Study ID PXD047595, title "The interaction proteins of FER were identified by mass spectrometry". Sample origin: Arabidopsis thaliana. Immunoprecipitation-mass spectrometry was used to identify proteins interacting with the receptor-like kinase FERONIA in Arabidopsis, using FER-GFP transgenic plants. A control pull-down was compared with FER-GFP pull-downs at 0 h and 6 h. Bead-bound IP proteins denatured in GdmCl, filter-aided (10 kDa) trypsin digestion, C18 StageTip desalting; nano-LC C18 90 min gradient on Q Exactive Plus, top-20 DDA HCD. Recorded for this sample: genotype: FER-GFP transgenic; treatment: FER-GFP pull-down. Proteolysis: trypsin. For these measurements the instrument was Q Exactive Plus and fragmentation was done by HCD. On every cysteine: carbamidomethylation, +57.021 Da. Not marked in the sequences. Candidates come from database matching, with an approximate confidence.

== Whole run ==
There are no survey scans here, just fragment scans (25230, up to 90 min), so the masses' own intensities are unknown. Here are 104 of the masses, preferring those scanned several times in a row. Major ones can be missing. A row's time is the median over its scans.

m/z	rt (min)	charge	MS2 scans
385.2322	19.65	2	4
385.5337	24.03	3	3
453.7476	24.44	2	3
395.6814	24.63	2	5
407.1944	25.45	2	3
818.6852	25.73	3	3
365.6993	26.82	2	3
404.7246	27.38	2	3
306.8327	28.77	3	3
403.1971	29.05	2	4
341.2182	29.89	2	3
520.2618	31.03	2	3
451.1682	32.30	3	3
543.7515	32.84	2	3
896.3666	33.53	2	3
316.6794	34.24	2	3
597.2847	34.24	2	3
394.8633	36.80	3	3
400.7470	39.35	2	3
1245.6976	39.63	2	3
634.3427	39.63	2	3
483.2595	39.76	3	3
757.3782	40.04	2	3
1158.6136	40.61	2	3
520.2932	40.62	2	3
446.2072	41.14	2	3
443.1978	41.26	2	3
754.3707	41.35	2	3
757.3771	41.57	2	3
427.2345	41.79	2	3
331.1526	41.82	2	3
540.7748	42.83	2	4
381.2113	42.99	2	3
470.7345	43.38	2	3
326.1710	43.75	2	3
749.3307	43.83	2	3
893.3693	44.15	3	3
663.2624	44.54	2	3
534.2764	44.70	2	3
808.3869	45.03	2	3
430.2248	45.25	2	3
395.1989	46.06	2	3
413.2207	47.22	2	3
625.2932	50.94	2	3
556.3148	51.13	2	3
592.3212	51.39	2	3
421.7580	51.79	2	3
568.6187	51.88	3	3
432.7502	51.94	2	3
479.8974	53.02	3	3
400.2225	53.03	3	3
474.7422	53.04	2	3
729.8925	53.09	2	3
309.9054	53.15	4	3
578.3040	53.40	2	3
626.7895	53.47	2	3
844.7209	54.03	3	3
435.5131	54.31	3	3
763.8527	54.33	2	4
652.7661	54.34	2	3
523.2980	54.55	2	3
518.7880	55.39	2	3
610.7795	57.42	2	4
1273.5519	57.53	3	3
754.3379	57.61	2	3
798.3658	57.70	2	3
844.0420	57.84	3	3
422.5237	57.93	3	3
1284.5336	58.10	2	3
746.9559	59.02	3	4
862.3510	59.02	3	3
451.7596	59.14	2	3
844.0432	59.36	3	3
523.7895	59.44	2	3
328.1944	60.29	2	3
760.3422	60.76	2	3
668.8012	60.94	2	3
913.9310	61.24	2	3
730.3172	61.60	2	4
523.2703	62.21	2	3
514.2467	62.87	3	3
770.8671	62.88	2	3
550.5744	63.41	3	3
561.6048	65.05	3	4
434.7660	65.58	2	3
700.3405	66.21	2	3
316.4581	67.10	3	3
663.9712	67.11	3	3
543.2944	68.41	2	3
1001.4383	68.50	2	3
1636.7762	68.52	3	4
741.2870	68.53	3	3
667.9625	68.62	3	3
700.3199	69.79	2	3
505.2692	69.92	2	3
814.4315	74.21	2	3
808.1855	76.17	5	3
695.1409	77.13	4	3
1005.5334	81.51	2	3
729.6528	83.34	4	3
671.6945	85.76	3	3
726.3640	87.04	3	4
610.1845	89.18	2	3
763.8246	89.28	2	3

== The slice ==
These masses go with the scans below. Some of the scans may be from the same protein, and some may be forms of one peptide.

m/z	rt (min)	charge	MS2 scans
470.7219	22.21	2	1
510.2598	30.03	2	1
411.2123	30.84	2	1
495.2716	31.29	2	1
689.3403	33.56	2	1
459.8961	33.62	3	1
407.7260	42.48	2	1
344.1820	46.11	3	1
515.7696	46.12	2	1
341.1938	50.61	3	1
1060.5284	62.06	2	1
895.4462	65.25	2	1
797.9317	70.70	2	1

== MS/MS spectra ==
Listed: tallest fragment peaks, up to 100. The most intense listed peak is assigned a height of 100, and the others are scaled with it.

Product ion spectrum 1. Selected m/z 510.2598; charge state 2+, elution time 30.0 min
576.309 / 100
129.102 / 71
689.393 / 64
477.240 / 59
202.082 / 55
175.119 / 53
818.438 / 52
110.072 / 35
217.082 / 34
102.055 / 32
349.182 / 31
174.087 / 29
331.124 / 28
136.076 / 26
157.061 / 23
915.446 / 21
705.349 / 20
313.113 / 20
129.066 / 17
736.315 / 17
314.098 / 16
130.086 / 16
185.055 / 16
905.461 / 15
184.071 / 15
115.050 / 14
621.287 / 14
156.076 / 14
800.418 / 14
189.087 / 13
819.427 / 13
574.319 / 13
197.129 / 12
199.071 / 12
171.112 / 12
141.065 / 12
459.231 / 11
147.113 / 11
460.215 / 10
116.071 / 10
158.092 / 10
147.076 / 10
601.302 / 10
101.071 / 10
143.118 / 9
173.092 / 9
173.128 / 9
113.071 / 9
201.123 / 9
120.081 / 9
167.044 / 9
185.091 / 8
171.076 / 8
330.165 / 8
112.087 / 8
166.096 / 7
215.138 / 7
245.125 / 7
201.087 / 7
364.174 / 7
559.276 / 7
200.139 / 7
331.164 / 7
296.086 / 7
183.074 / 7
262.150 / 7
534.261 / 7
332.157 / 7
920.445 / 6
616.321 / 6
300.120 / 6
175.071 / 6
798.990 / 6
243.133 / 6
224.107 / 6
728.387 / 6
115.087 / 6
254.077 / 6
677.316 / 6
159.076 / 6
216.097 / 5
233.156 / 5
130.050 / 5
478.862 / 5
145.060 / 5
Annotation: 175.119 is y1; 262.150 is y2; 349.182 is y3; 477.240 is y4; 576.309 is y5; 689.393 is y6; 818.438 is y7; 905.461 is y8; 202.082 is b2; 331.124 is b3; 158.092 is y1-NH3; 245.125 is y2-NH3; 332.157 is y3-NH3; 459.231 is y4-H2O; 460.215 is y4-NH3; 800.418 is y7-H2O; 184.071 is b2-H2O; 185.055 is b2-NH3; 313.113 is b3-H2O; 314.098 is b3-NH3; 174.087 is a2; 147.076 is int SS-CO; 157.061 is int SS-H2O; 175.071 is int SS; 189.087 is int SE-CO; 199.071 is int SE-H2O; 215.138 is int EL-CO; 216.097 is int QS; 217.082 is int SE; 243.133 is int EL; 330.165 is int SEL; 101.071 is Q immonium; 102.055 is E immonium; 112.087 is R-NH3 immonium
Putative IDs:
- NSELVQSSR (confidence 99%)
Protein: Keratin, type I cytoskeletal 16 (KRT16, P08779, Homo sapiens) (or a close relative), a common contaminant

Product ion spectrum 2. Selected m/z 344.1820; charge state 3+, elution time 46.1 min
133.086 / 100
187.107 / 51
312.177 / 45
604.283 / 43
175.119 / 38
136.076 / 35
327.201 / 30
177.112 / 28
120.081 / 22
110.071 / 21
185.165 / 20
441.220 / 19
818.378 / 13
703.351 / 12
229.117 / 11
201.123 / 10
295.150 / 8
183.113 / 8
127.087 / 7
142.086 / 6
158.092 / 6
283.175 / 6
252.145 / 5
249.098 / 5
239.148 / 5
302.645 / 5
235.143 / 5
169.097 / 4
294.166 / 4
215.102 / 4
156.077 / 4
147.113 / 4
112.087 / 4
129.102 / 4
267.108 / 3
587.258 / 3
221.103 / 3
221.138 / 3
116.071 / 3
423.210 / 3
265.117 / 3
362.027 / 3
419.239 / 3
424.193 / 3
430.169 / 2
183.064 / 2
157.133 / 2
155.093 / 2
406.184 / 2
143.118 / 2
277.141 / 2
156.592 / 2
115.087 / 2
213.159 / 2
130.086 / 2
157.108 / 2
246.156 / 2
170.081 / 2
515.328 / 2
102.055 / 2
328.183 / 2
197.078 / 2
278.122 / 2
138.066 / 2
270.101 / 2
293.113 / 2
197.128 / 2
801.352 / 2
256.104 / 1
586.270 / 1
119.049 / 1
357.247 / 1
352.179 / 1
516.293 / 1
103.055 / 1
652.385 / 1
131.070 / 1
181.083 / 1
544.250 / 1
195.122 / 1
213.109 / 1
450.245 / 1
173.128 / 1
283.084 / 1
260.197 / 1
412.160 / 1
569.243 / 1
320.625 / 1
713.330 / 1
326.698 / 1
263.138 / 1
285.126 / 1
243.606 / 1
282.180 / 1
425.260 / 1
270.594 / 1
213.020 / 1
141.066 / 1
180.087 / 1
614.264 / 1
Annotation: 175.119 is y1; 312.177 is y2; 156.592 is y2++; 441.220 is y3; 604.283 is y4; 302.645 is y4++; 703.351 is y5; 352.179 is y5++; 818.378 is y6; 213.159 is b2; 328.183 is b3; 157.108 is y1-H2O; 158.092 is y1-NH3; 294.166 is y2-H2O; 295.150 is y2-NH3; 423.210 is y3-H2O; 424.193 is y3-NH3; 586.270 is y4-H2O; 587.258 is y4-NH3; 801.352 is y6-NH3; 185.165 is a2; 187.107 is int DV-CO; 201.123 is int LD-CO; 215.102 is int DV; 229.117 is int LD; 235.143 is int VY-CO; 249.098 is int EH-H2O; 263.138 is int VY; 265.117 is int YE-CO; 267.108 is int EH; 293.113 is int YE; 412.160 is int YEH-H2O; 430.169 is int YEH; 102.055 is E immonium; 110.071 is H immonium; 112.087 is R-NH3 immonium; 136.076 is Y immonium
Putative IDs:
- VLDVYEHR (confidence 99%)
Protein: Glutathione S-transferase F7 (GSTF7, Q9SRY5) (or a close relative)

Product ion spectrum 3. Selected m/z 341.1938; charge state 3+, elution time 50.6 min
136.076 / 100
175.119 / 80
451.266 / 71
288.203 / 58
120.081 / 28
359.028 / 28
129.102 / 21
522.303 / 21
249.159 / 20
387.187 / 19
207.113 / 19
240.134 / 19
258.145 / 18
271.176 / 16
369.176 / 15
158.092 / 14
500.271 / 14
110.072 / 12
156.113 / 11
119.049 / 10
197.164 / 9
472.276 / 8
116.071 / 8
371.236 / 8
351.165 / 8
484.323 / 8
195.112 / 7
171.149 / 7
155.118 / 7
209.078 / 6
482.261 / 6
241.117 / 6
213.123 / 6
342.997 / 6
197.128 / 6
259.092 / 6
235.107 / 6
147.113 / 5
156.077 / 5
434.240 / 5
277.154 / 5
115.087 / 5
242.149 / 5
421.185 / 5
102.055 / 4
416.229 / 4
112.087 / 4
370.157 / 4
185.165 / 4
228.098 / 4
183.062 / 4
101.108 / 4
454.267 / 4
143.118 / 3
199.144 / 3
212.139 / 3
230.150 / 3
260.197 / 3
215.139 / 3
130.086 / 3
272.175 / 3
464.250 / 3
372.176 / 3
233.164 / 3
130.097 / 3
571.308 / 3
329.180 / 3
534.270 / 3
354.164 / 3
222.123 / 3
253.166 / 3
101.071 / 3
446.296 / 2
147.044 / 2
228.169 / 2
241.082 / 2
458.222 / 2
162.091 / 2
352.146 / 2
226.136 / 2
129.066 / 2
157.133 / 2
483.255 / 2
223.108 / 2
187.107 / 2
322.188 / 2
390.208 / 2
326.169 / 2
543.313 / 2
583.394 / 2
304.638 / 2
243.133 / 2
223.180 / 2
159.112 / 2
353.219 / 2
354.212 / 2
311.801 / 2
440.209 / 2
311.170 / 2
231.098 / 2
Annotation: 175.119 is y1; 288.203 is y2; 451.266 is y3; 226.136 is y3++; 522.303 is y4; 258.145 is b2; 387.187 is b3; 500.271 is b4; 571.308 is b5; 158.092 is y1-NH3; 271.176 is y2-NH3; 434.240 is y3-NH3; 240.134 is b2-H2O; 241.117 is b2-NH3; 369.176 is b3-H2O; 370.157 is b3-NH3; 482.261 is b4-H2O; 277.154 is b5-H2O++; 101.108 is a1; 230.150 is a2; 472.276 is a4; 543.313 is a5; 207.113 is int AY-CO; 215.139 is int EL-CO; 231.098 is int EE-CO; 235.107 is int AY; 241.082 is int EE-H2O; 243.133 is int EL; 259.092 is int EE; 354.164 is int EEL-H2O; 372.176 is int EEL; 102.055 is E immonium; 112.087 is R-NH3 immonium; 136.076 is Y immonium
Putative IDs:
- KEELAYLR (confidence 99%)
Protein: Keratin, type I cytoskeletal 16 (KRT16, P08779, Homo sapiens) (or a close relative), a common contaminant

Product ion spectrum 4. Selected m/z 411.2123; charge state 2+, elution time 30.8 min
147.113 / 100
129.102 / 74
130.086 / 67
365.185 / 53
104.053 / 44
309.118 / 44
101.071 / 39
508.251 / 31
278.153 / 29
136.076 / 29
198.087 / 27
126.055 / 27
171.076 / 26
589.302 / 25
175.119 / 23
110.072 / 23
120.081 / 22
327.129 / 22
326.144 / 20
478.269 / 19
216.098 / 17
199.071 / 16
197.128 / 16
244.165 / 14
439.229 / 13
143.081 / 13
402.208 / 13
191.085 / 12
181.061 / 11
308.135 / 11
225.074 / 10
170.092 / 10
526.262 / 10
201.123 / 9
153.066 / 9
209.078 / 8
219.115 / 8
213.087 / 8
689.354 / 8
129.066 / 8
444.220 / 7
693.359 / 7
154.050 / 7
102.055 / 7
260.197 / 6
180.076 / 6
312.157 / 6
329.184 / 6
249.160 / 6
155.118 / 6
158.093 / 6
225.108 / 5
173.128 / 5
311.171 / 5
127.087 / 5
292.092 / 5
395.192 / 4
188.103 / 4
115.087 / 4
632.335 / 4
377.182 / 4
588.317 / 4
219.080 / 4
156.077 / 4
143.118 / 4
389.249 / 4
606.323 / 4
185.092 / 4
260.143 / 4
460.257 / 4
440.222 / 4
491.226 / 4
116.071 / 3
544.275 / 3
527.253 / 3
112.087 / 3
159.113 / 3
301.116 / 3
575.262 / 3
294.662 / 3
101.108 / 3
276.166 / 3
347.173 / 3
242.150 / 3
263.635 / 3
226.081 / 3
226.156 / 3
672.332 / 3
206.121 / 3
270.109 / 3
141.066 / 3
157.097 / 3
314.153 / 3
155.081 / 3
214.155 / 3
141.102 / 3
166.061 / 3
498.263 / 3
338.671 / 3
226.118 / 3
Annotation: 147.113 is y1; 278.153 is y2; 365.185 is y3; 478.269 is y4; 606.323 is y5; 693.359 is y6; 216.098 is b2; 544.275 is b5; 129.102 is y1-H2O; 130.086 is y1-NH3; 260.143 is y2-H2O; 347.173 is y3-H2O; 460.257 is y4-H2O; 588.317 is y5-H2O; 589.302 is y5-NH3; 294.662 is y5-H2O++; 338.671 is y6-NH3++; 198.087 is b2-H2O; 199.071 is b2-NH3; 326.144 is b3-H2O; 327.129 is b3-NH3; 439.229 is b4-H2O; 526.262 is b5-H2O; 101.071 is a1; 188.103 is a2; 402.208 is precursor-H2O++; 173.128 is int LS-CO; 191.085 is int SM-CO; 201.123 is int LS; 214.155 is int QL-CO; 219.080 is int SM; 242.150 is int QL; 311.171 is int SQL-H2O; 329.184 is int SQL; 101.108 is K immonium; 104.053 is M immonium
Putative IDs:
- QSQLSMK (confidence 99%)
Protein: Keratin, type I cytoskeletal 16 (KRT16, P08779, Homo sapiens) (or a close relative), a common contaminant

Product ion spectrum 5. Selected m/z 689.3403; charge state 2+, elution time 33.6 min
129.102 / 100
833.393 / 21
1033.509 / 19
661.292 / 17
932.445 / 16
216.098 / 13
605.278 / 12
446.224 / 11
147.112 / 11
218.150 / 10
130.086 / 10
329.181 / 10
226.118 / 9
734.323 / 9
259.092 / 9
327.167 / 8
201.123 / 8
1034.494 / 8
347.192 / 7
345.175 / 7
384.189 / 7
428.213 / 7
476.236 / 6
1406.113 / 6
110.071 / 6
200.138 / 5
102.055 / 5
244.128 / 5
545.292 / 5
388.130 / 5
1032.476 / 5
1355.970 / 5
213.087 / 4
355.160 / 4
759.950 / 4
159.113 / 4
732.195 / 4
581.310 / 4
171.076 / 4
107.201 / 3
Annotation: 147.112 is y1; 218.150 is y2; 347.192 is y3; 476.236 is y4; 605.278 is y5; 734.323 is y6; 833.393 is y7; 932.445 is y8; 1033.509 is y9; 581.310 is y10++; 345.175 is b3; 446.224 is b4; 545.292 is b5; 129.102 is y1-H2O; 130.086 is y1-NH3; 200.138 is y2-H2O; 201.123 is y2-NH3; 329.181 is y3-H2O; 327.167 is b3-H2O; 428.213 is b4-H2O; 244.128 is int DK; 259.092 is int EE; 102.055 is E immonium
Putative IDs:
- TDKTVVEEEEAK (confidence 99%)
Protein: Glutathione S-transferase F7 (GSTF7, Q9SRY5) (or a close relative)

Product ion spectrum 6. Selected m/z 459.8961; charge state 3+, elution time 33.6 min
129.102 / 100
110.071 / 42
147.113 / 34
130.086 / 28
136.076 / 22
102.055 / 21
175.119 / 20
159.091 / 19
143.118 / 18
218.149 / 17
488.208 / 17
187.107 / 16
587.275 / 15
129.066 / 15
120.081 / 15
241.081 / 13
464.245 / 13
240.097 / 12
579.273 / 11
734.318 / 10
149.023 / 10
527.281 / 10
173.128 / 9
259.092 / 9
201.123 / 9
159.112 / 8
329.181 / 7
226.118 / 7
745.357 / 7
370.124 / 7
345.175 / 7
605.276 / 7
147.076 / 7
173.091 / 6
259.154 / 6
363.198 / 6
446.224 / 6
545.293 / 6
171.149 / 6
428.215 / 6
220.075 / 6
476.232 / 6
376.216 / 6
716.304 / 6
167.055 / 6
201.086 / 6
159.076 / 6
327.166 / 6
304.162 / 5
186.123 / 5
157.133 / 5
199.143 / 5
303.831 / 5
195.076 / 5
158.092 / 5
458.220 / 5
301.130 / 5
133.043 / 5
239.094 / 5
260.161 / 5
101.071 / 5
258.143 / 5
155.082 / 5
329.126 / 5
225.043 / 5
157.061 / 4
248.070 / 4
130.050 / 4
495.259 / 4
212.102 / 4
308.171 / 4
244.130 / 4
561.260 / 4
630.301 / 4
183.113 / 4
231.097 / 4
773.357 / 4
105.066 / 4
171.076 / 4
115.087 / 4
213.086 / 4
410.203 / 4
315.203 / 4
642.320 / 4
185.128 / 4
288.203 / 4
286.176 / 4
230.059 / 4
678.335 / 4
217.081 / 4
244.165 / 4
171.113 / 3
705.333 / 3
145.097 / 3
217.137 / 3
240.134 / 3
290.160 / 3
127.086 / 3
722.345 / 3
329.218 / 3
The same neutral mass as scan 5, at another charge and at about the same time. Shared peaks include scan 5's b3, b4, b5, y1, y2, y4, y5 and y6.
Annotation: 147.113 is y1; 218.149 is y2; 476.232 is y4; 605.276 is y5; 734.318 is y6; 217.081 is b2; 345.175 is b3; 173.091 is b3++; 446.224 is b4; 545.293 is b5; 129.102 is y1-H2O; 130.086 is y1-NH3; 201.123 is y2-NH3; 329.181 is y3-H2O; 458.220 is y4-H2O; 716.304 is y6-H2O; 630.301 is y11-NH3++; 327.166 is b3-H2O; 428.215 is b4-H2O; 527.281 is b5-H2O; 329.218 is int KTV; 102.055 is E immonium
Putative IDs:
- TDKTVVEEEEAK (confidence 99%)
Protein: Glutathione S-transferase F7 (GSTF7, Q9SRY5) (or a close relative)

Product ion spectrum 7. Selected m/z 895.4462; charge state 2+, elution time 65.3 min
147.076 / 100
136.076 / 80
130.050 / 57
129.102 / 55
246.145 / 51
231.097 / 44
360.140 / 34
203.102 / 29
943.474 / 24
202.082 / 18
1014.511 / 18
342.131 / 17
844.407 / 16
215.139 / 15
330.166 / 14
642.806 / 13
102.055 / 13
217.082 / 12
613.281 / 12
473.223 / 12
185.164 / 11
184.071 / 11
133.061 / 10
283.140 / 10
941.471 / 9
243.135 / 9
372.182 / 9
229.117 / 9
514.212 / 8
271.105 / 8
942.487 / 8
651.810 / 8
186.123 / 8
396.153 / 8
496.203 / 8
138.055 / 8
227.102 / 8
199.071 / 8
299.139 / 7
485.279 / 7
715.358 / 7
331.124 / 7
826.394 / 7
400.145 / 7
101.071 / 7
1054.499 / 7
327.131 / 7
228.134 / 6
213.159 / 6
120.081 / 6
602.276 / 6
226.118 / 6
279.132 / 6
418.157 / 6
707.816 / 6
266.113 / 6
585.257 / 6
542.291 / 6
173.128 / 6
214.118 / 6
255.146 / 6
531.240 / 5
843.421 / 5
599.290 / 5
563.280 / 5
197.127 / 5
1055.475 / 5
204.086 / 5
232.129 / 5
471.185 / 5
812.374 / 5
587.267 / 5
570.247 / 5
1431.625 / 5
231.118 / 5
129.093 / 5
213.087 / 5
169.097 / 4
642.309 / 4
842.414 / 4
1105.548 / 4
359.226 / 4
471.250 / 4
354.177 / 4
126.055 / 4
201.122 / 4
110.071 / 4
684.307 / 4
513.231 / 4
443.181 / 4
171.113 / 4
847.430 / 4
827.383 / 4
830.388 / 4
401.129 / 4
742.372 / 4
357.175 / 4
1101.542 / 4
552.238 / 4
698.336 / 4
Annotation: 147.076 is y1; 246.145 is y2; 359.226 is y3; 231.097 is b2; 360.140 is b3; 473.223 is b4; 587.267 is b5; 715.358 is b6; 844.407 is b7; 943.474 is b8; 1014.511 is b9; 1101.542 is b10; 651.810 is b12++; 130.050 is y1-NH3; 228.134 is y2-H2O; 229.117 is y2-NH3; 471.250 is y4-NH3; 830.388 is y8-NH3; 213.087 is b2-H2O; 342.131 is b3-H2O; 698.336 is b6-NH3; 826.394 is b7-H2O; 827.383 is b7-NH3; 599.290 is b11-H2O++; 642.806 is b12-H2O++; 707.816 is b13-NH3++; 203.102 is a2; 171.113 is int VA; 184.071 is int SN-H2O; 185.164 is int LV-CO; 199.071 is int SE-H2O; 202.082 is int SN; 213.159 is int LV; 215.139 is int EL-CO; 217.082 is int SE; 243.135 is int EL; 330.166 is int SEL; 331.124 is int NSE; 357.175 is int ELN; 418.157 is int SNSE; 101.071 is Q immonium; 102.055 is E immonium
Putative IDs:
- TEELNKEVASNSELVQ (confidence 99%)
Protein: Keratin, type I cytoskeletal 16 (KRT16, P08779, Homo sapiens) (or a close relative), a common contaminant

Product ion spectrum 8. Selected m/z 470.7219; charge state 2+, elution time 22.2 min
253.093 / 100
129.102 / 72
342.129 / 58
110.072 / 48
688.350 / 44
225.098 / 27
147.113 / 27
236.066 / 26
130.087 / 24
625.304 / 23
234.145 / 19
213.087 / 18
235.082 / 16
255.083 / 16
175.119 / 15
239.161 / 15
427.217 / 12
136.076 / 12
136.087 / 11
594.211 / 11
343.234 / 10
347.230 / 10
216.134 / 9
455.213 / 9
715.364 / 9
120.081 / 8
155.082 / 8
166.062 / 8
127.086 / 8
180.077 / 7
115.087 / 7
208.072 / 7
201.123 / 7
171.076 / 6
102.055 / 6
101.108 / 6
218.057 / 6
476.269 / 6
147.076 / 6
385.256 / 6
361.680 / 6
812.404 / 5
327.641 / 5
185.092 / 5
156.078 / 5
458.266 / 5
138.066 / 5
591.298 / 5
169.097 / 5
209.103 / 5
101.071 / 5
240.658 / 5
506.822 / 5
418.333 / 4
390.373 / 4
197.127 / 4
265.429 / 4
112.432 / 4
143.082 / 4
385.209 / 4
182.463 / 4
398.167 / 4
Annotation: 147.113 is y1; 234.145 is y2; 347.230 is y3; 476.269 is y4; 591.298 is y5; 688.350 is y6; 253.093 is b2; 594.211 is b5; 129.102 is y1-H2O; 130.087 is y1-NH3; 216.134 is y2-H2O; 235.082 is b2-H2O; 225.098 is a2; 185.092 is int PD-CO; 201.123 is int IS; 213.087 is int PD; 342.129 is int PDE; 455.213 is int PDEI; 101.108 is K immonium; 102.055 is E immonium; 110.072 is H immonium
Putative IDs:
- DHPDEISK (confidence 99%)
Protein: Vesicle-associated membrane protein 721 (VAMP721, Q9ZTW3) (or a close relative)

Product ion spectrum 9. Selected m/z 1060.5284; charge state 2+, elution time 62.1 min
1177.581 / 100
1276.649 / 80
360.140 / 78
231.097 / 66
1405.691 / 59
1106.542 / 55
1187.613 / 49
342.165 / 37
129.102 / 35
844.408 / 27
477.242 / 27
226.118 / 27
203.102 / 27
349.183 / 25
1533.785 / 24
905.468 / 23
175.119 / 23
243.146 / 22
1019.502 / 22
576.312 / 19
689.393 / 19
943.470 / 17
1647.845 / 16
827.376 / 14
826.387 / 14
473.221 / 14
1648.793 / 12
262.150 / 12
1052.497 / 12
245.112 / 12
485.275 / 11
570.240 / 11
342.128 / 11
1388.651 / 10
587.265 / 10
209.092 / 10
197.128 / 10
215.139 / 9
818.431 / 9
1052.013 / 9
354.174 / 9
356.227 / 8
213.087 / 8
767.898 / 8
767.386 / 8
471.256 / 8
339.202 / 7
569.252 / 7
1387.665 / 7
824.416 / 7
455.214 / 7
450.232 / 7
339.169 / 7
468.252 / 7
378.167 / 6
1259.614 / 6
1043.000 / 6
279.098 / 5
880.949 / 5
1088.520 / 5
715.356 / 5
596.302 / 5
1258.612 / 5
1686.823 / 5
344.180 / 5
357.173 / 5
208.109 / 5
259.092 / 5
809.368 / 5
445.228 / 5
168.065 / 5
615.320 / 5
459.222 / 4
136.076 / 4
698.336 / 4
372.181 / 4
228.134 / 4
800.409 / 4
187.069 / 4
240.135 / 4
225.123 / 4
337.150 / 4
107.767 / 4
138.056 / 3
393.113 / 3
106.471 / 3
Against scan 7, the neutral mass is about 330.16 Da heavier. Recurring here: scan 7's b2, b3, b4, b5, b6, b7 and b8. Shifted by that mass: that scan's y1 to 477.242 (y4 here), y2 to 576.312 (y5 here), y3 to 689.393 (y6 here).
Annotation: 175.119 is y1; 262.150 is y2; 349.183 is y3; 477.242 is y4; 576.312 is y5; 689.393 is y6; 818.431 is y7; 905.468 is y8; 1019.502 is y9; 1106.542 is y10; 1177.581 is y11; 1276.649 is y12; 1405.691 is y13; 1533.785 is y14; 1647.845 is y15; 824.416 is y15++; 231.097 is b2; 360.140 is b3; 473.221 is b4; 587.265 is b5; 715.356 is b6; 844.408 is b7; 943.470 is b8; 1088.520 is y10-H2O; 1259.614 is y12-NH3; 1387.665 is y13-H2O; 1388.651 is y13-NH3; 213.087 is b2-H2O; 342.128 is b3-H2O; 455.214 is b4-H2O; 569.252 is b5-H2O; 570.240 is b5-NH3; 698.336 is b6-NH3; 826.387 is b7-H2O; 827.376 is b7-NH3; 203.102 is a2; 445.228 is a4; 1052.013 is precursor-NH3++; 228.134 is int LN; 243.146 is int NK; 259.092 is int EE; 356.227 is int LNK; 471.256 is int NKEV
Putative IDs:
- TEELNKEVASNSELVQSSR (confidence 99%)
Protein: Keratin, type I cytoskeletal 16 (KRT16, P08779, Homo sapiens) (or a close relative), a common contaminant

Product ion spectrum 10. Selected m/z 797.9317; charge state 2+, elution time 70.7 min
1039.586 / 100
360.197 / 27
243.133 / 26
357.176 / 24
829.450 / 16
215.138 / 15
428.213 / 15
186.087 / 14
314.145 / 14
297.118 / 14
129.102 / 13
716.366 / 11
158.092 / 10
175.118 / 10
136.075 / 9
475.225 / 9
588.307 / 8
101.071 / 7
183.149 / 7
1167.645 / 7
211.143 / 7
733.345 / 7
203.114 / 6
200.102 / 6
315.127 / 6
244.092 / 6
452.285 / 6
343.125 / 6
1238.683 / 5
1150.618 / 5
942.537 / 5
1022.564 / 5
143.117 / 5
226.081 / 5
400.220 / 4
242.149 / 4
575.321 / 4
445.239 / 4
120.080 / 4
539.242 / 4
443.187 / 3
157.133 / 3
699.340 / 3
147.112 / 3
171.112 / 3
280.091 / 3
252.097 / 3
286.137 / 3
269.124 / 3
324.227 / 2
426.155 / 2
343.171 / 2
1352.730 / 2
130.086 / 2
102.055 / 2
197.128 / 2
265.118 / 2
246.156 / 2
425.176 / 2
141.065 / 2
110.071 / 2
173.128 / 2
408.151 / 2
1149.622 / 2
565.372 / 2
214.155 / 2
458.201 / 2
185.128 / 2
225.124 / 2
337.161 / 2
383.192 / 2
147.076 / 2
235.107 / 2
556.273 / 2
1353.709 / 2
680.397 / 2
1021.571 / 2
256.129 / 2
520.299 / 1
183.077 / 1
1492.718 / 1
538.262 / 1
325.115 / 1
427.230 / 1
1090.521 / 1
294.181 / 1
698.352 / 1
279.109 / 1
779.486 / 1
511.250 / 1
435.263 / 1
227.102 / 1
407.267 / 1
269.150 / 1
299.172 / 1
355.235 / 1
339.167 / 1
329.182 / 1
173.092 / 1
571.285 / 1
Annotation: 175.118 is y1; 246.156 is y2; 360.197 is y3; 475.225 is y4; 588.307 is y5; 716.366 is y6; 829.450 is y7; 942.537 is y8; 1039.586 is y9; 520.299 is y9++; 1167.645 is y10; 1238.683 is y11; 1352.730 is y12; 243.133 is b2; 357.176 is b3; 428.213 is b4; 556.273 is b5; 158.092 is y1-NH3; 343.171 is y3-NH3; 458.201 is y4-NH3; 571.285 is y5-NH3; 698.352 is y6-H2O; 699.340 is y6-NH3; 1021.571 is y9-H2O; 1022.564 is y9-NH3; 1150.618 is y10-NH3; 575.321 is y10-H2O++; 225.124 is b2-H2O; 339.167 is b3-H2O; 538.262 is b5-H2O; 539.242 is b5-NH3; 215.138 is a2; 329.182 is a3; 400.220 is a4; 183.149 is int PI-CO; 186.087 is int NA; 200.102 is int AQ; 211.143 is int PI; 214.155 is int LQ-CO; 226.081 is int EN-H2O; 242.149 is int LQ; 244.092 is int EN; 297.118 is int ENA-H2O; 314.145 is int NAQ; 315.127 is int ENA; 324.227 is int PIL; 355.235 is int ILQ; 443.187 is int ENAQ; 452.285 is int QPIL; 565.372 is int PILQI; 680.397 is int PILQID; 101.071 is Q immonium; 102.055 is E immonium
Putative IDs:
- IENAQPILQIDNAR (confidence 99%)
Protein: Keratin, type I cytoskeletal 16 (KRT16, P08779, Homo sapiens) (or a close relative), a common contaminant

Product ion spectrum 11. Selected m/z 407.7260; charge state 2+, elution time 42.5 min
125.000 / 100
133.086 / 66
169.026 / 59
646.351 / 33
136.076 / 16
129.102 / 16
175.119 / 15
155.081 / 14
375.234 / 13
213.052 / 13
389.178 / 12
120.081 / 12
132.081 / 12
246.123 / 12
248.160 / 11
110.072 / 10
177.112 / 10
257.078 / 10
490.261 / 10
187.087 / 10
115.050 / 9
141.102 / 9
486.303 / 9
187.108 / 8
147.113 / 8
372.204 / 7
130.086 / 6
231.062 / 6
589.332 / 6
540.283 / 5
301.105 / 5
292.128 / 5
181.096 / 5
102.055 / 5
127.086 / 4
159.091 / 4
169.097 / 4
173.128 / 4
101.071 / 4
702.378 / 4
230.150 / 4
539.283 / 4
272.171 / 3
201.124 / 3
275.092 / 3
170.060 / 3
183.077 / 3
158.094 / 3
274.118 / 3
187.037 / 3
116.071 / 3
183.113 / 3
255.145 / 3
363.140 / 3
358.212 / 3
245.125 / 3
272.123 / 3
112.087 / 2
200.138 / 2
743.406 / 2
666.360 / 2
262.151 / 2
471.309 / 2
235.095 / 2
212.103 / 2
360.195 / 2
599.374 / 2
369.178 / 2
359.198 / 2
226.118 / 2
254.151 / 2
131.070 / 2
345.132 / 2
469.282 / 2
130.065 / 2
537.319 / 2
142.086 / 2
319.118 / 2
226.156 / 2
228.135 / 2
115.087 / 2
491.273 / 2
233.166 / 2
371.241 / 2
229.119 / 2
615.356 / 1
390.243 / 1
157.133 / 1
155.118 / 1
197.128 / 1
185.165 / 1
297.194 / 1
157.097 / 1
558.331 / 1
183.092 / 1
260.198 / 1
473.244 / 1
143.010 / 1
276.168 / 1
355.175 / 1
Annotation: 175.119 is y1; 262.151 is y2; 375.234 is y3; 490.261 is y4; 589.332 is y5; 646.351 is y6; 743.406 is y7; 372.204 is y7++; 169.097 is b2; 226.118 is b3; 158.094 is y1-NH3; 245.125 is y2-NH3; 358.212 is y3-NH3; 141.102 is a2; 112.087 is R-NH3 immonium
Putative IDs:
- APGVDLSR (confidence 99%)
Protein: Keratin, type I cytoskeletal 16 (KRT16, P08779, Homo sapiens) (or a close relative), a common contaminant

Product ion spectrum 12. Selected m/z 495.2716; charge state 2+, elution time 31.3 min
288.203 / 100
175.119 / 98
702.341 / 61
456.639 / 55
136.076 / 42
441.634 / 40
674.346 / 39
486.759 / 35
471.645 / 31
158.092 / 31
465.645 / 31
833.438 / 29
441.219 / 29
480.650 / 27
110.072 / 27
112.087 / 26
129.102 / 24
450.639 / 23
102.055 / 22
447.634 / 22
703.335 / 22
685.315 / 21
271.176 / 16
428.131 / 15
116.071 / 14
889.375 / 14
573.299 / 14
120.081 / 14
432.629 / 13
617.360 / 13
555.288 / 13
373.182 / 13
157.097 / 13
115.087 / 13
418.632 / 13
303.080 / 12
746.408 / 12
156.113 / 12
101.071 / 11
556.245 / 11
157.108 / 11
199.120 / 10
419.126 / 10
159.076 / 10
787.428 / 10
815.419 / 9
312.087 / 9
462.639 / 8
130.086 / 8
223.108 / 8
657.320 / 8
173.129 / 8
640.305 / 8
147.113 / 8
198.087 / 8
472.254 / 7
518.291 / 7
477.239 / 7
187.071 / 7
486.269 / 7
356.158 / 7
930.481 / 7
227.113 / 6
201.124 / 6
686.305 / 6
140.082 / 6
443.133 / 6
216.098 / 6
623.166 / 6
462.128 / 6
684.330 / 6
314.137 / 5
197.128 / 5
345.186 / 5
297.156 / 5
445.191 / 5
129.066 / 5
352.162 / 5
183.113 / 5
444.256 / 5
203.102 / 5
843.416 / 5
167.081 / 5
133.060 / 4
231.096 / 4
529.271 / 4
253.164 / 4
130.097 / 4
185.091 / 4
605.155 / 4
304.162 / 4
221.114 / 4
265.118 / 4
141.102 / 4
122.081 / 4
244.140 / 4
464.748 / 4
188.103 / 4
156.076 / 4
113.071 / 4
Annotation: 175.119 is y1; 288.203 is y2; 518.291 is y4; 617.360 is y5; 746.408 is y6; 833.438 is y7; 244.140 is b2; 373.182 is b3; 472.254 is b4; 573.299 is b5; 702.341 is b6; 815.419 is b7; 157.108 is y1-H2O; 158.092 is y1-NH3; 271.176 is y2-NH3; 227.113 is b2-NH3; 356.158 is b3-NH3; 555.288 is b5-H2O; 684.330 is b6-H2O; 685.315 is b6-NH3; 345.186 is a3; 444.256 is a4; 674.346 is a6; 787.428 is a7; 486.269 is precursor-H2O++; 486.759 is precursor-NH3++; 102.055 is E immonium; 112.087 is R-NH3 immonium
Putative IDs:
- RSEVTELR (confidence 99%)
Protein: Keratin, type I cytoskeletal 16 (KRT16, P08779, Homo sapiens) (or a close relative), a common contaminant

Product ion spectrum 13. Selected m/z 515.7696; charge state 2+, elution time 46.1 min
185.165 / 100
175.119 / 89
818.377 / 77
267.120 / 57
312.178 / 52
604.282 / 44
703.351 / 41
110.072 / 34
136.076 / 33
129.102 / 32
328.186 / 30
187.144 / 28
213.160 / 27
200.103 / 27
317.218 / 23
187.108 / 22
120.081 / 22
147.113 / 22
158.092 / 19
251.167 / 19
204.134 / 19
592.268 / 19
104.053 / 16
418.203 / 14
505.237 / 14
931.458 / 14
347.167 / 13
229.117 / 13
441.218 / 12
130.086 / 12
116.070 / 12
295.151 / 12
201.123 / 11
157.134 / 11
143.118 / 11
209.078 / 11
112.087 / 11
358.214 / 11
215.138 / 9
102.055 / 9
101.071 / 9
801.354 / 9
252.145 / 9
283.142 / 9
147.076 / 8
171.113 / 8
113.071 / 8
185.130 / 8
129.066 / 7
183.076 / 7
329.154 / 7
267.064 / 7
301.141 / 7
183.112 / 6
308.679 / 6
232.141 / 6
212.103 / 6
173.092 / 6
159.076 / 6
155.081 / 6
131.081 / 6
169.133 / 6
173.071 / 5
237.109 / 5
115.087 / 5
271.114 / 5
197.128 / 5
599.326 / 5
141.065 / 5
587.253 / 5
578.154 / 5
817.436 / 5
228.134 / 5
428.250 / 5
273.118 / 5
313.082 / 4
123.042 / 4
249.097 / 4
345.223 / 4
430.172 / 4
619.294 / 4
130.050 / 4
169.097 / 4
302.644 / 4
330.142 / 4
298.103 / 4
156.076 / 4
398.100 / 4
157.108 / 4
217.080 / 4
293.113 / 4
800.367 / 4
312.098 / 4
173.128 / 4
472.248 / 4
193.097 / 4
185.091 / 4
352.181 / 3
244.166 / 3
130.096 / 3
Same neutral mass as scan 2, in a different charge state and at about the same time. The peaks in common include scan 2's y1, y2, y3, y4, y4++, y5, y5++ and y6.
Annotation: 175.119 is y1; 312.178 is y2; 441.218 is y3; 604.282 is y4; 302.644 is y4++; 703.351 is y5; 352.181 is y5++; 818.377 is y6; 931.458 is y7; 213.160 is b2; 328.186 is b3; 157.108 is y1-H2O; 158.092 is y1-NH3; 295.151 is y2-NH3; 587.253 is y4-NH3; 800.367 is y6-H2O; 801.354 is y6-NH3; 185.165 is a2; 201.123 is int LD-CO; 229.117 is int LD; 293.113 is int YE; 430.172 is int YEH; 102.055 is E immonium; 110.072 is H immonium; 112.087 is R-NH3 immonium; 136.076 is Y immonium
Putative IDs:
- VLDVYEHR (confidence 99%)
Protein: Glutathione S-transferase F7 (GSTF7, Q9SRY5) (or a close relative)

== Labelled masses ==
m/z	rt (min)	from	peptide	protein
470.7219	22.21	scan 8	DHPDEISK	VAMP721 (or a close relative)
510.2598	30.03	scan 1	NSELVQSSR	KRT16 of Homo sapiens (or a close relative), a contaminant
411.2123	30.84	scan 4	QSQLSMK	KRT16 of Homo sapiens (or a close relative), a contaminant
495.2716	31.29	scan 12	RSEVTELR	KRT16 of Homo sapiens (or a close relative), a contaminant
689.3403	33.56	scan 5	TDKTVVEEEEAK	GSTF7 (or a close relative)
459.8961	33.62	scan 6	TDKTVVEEEEAK	GSTF7 (or a close relative)
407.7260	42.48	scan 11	APGVDLSR	KRT16 of Homo sapiens (or a close relative), a contaminant
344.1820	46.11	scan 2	VLDVYEHR	GSTF7 (or a close relative)
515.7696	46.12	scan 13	VLDVYEHR	GSTF7 (or a close relative)
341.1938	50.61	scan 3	KEELAYLR	KRT16 of Homo sapiens (or a close relative), a contaminant
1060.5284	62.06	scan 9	TEELNKEVASNSELVQSSR	KRT16 of Homo sapiens (or a close relative), a contaminant
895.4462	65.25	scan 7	TEELNKEVASNSELVQ	KRT16 of Homo sapiens (or a close relative), a contaminant
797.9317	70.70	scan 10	IENAQPILQIDNAR	KRT16 of Homo sapiens (or a close relative), a contaminant

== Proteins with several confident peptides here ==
- Scans 1, 3, 4, 7, 9, 10, 11 and 12: 8 peptides of Keratin, type I cytoskeletal 16 (KRT16, P08779, Homo sapiens), a common contaminant. These scans cover residues 183-196, 245-252, 277-284, 312-337 and 348-354 of its 473 residues.
- Scans 2, 5, 6 and 13: 2 peptides of Glutathione S-transferase F7 (GSTF7, Q9SRY5). These scans cover residues 129-140 and 144-151 of its 209 residues. Each could also come from a close relative.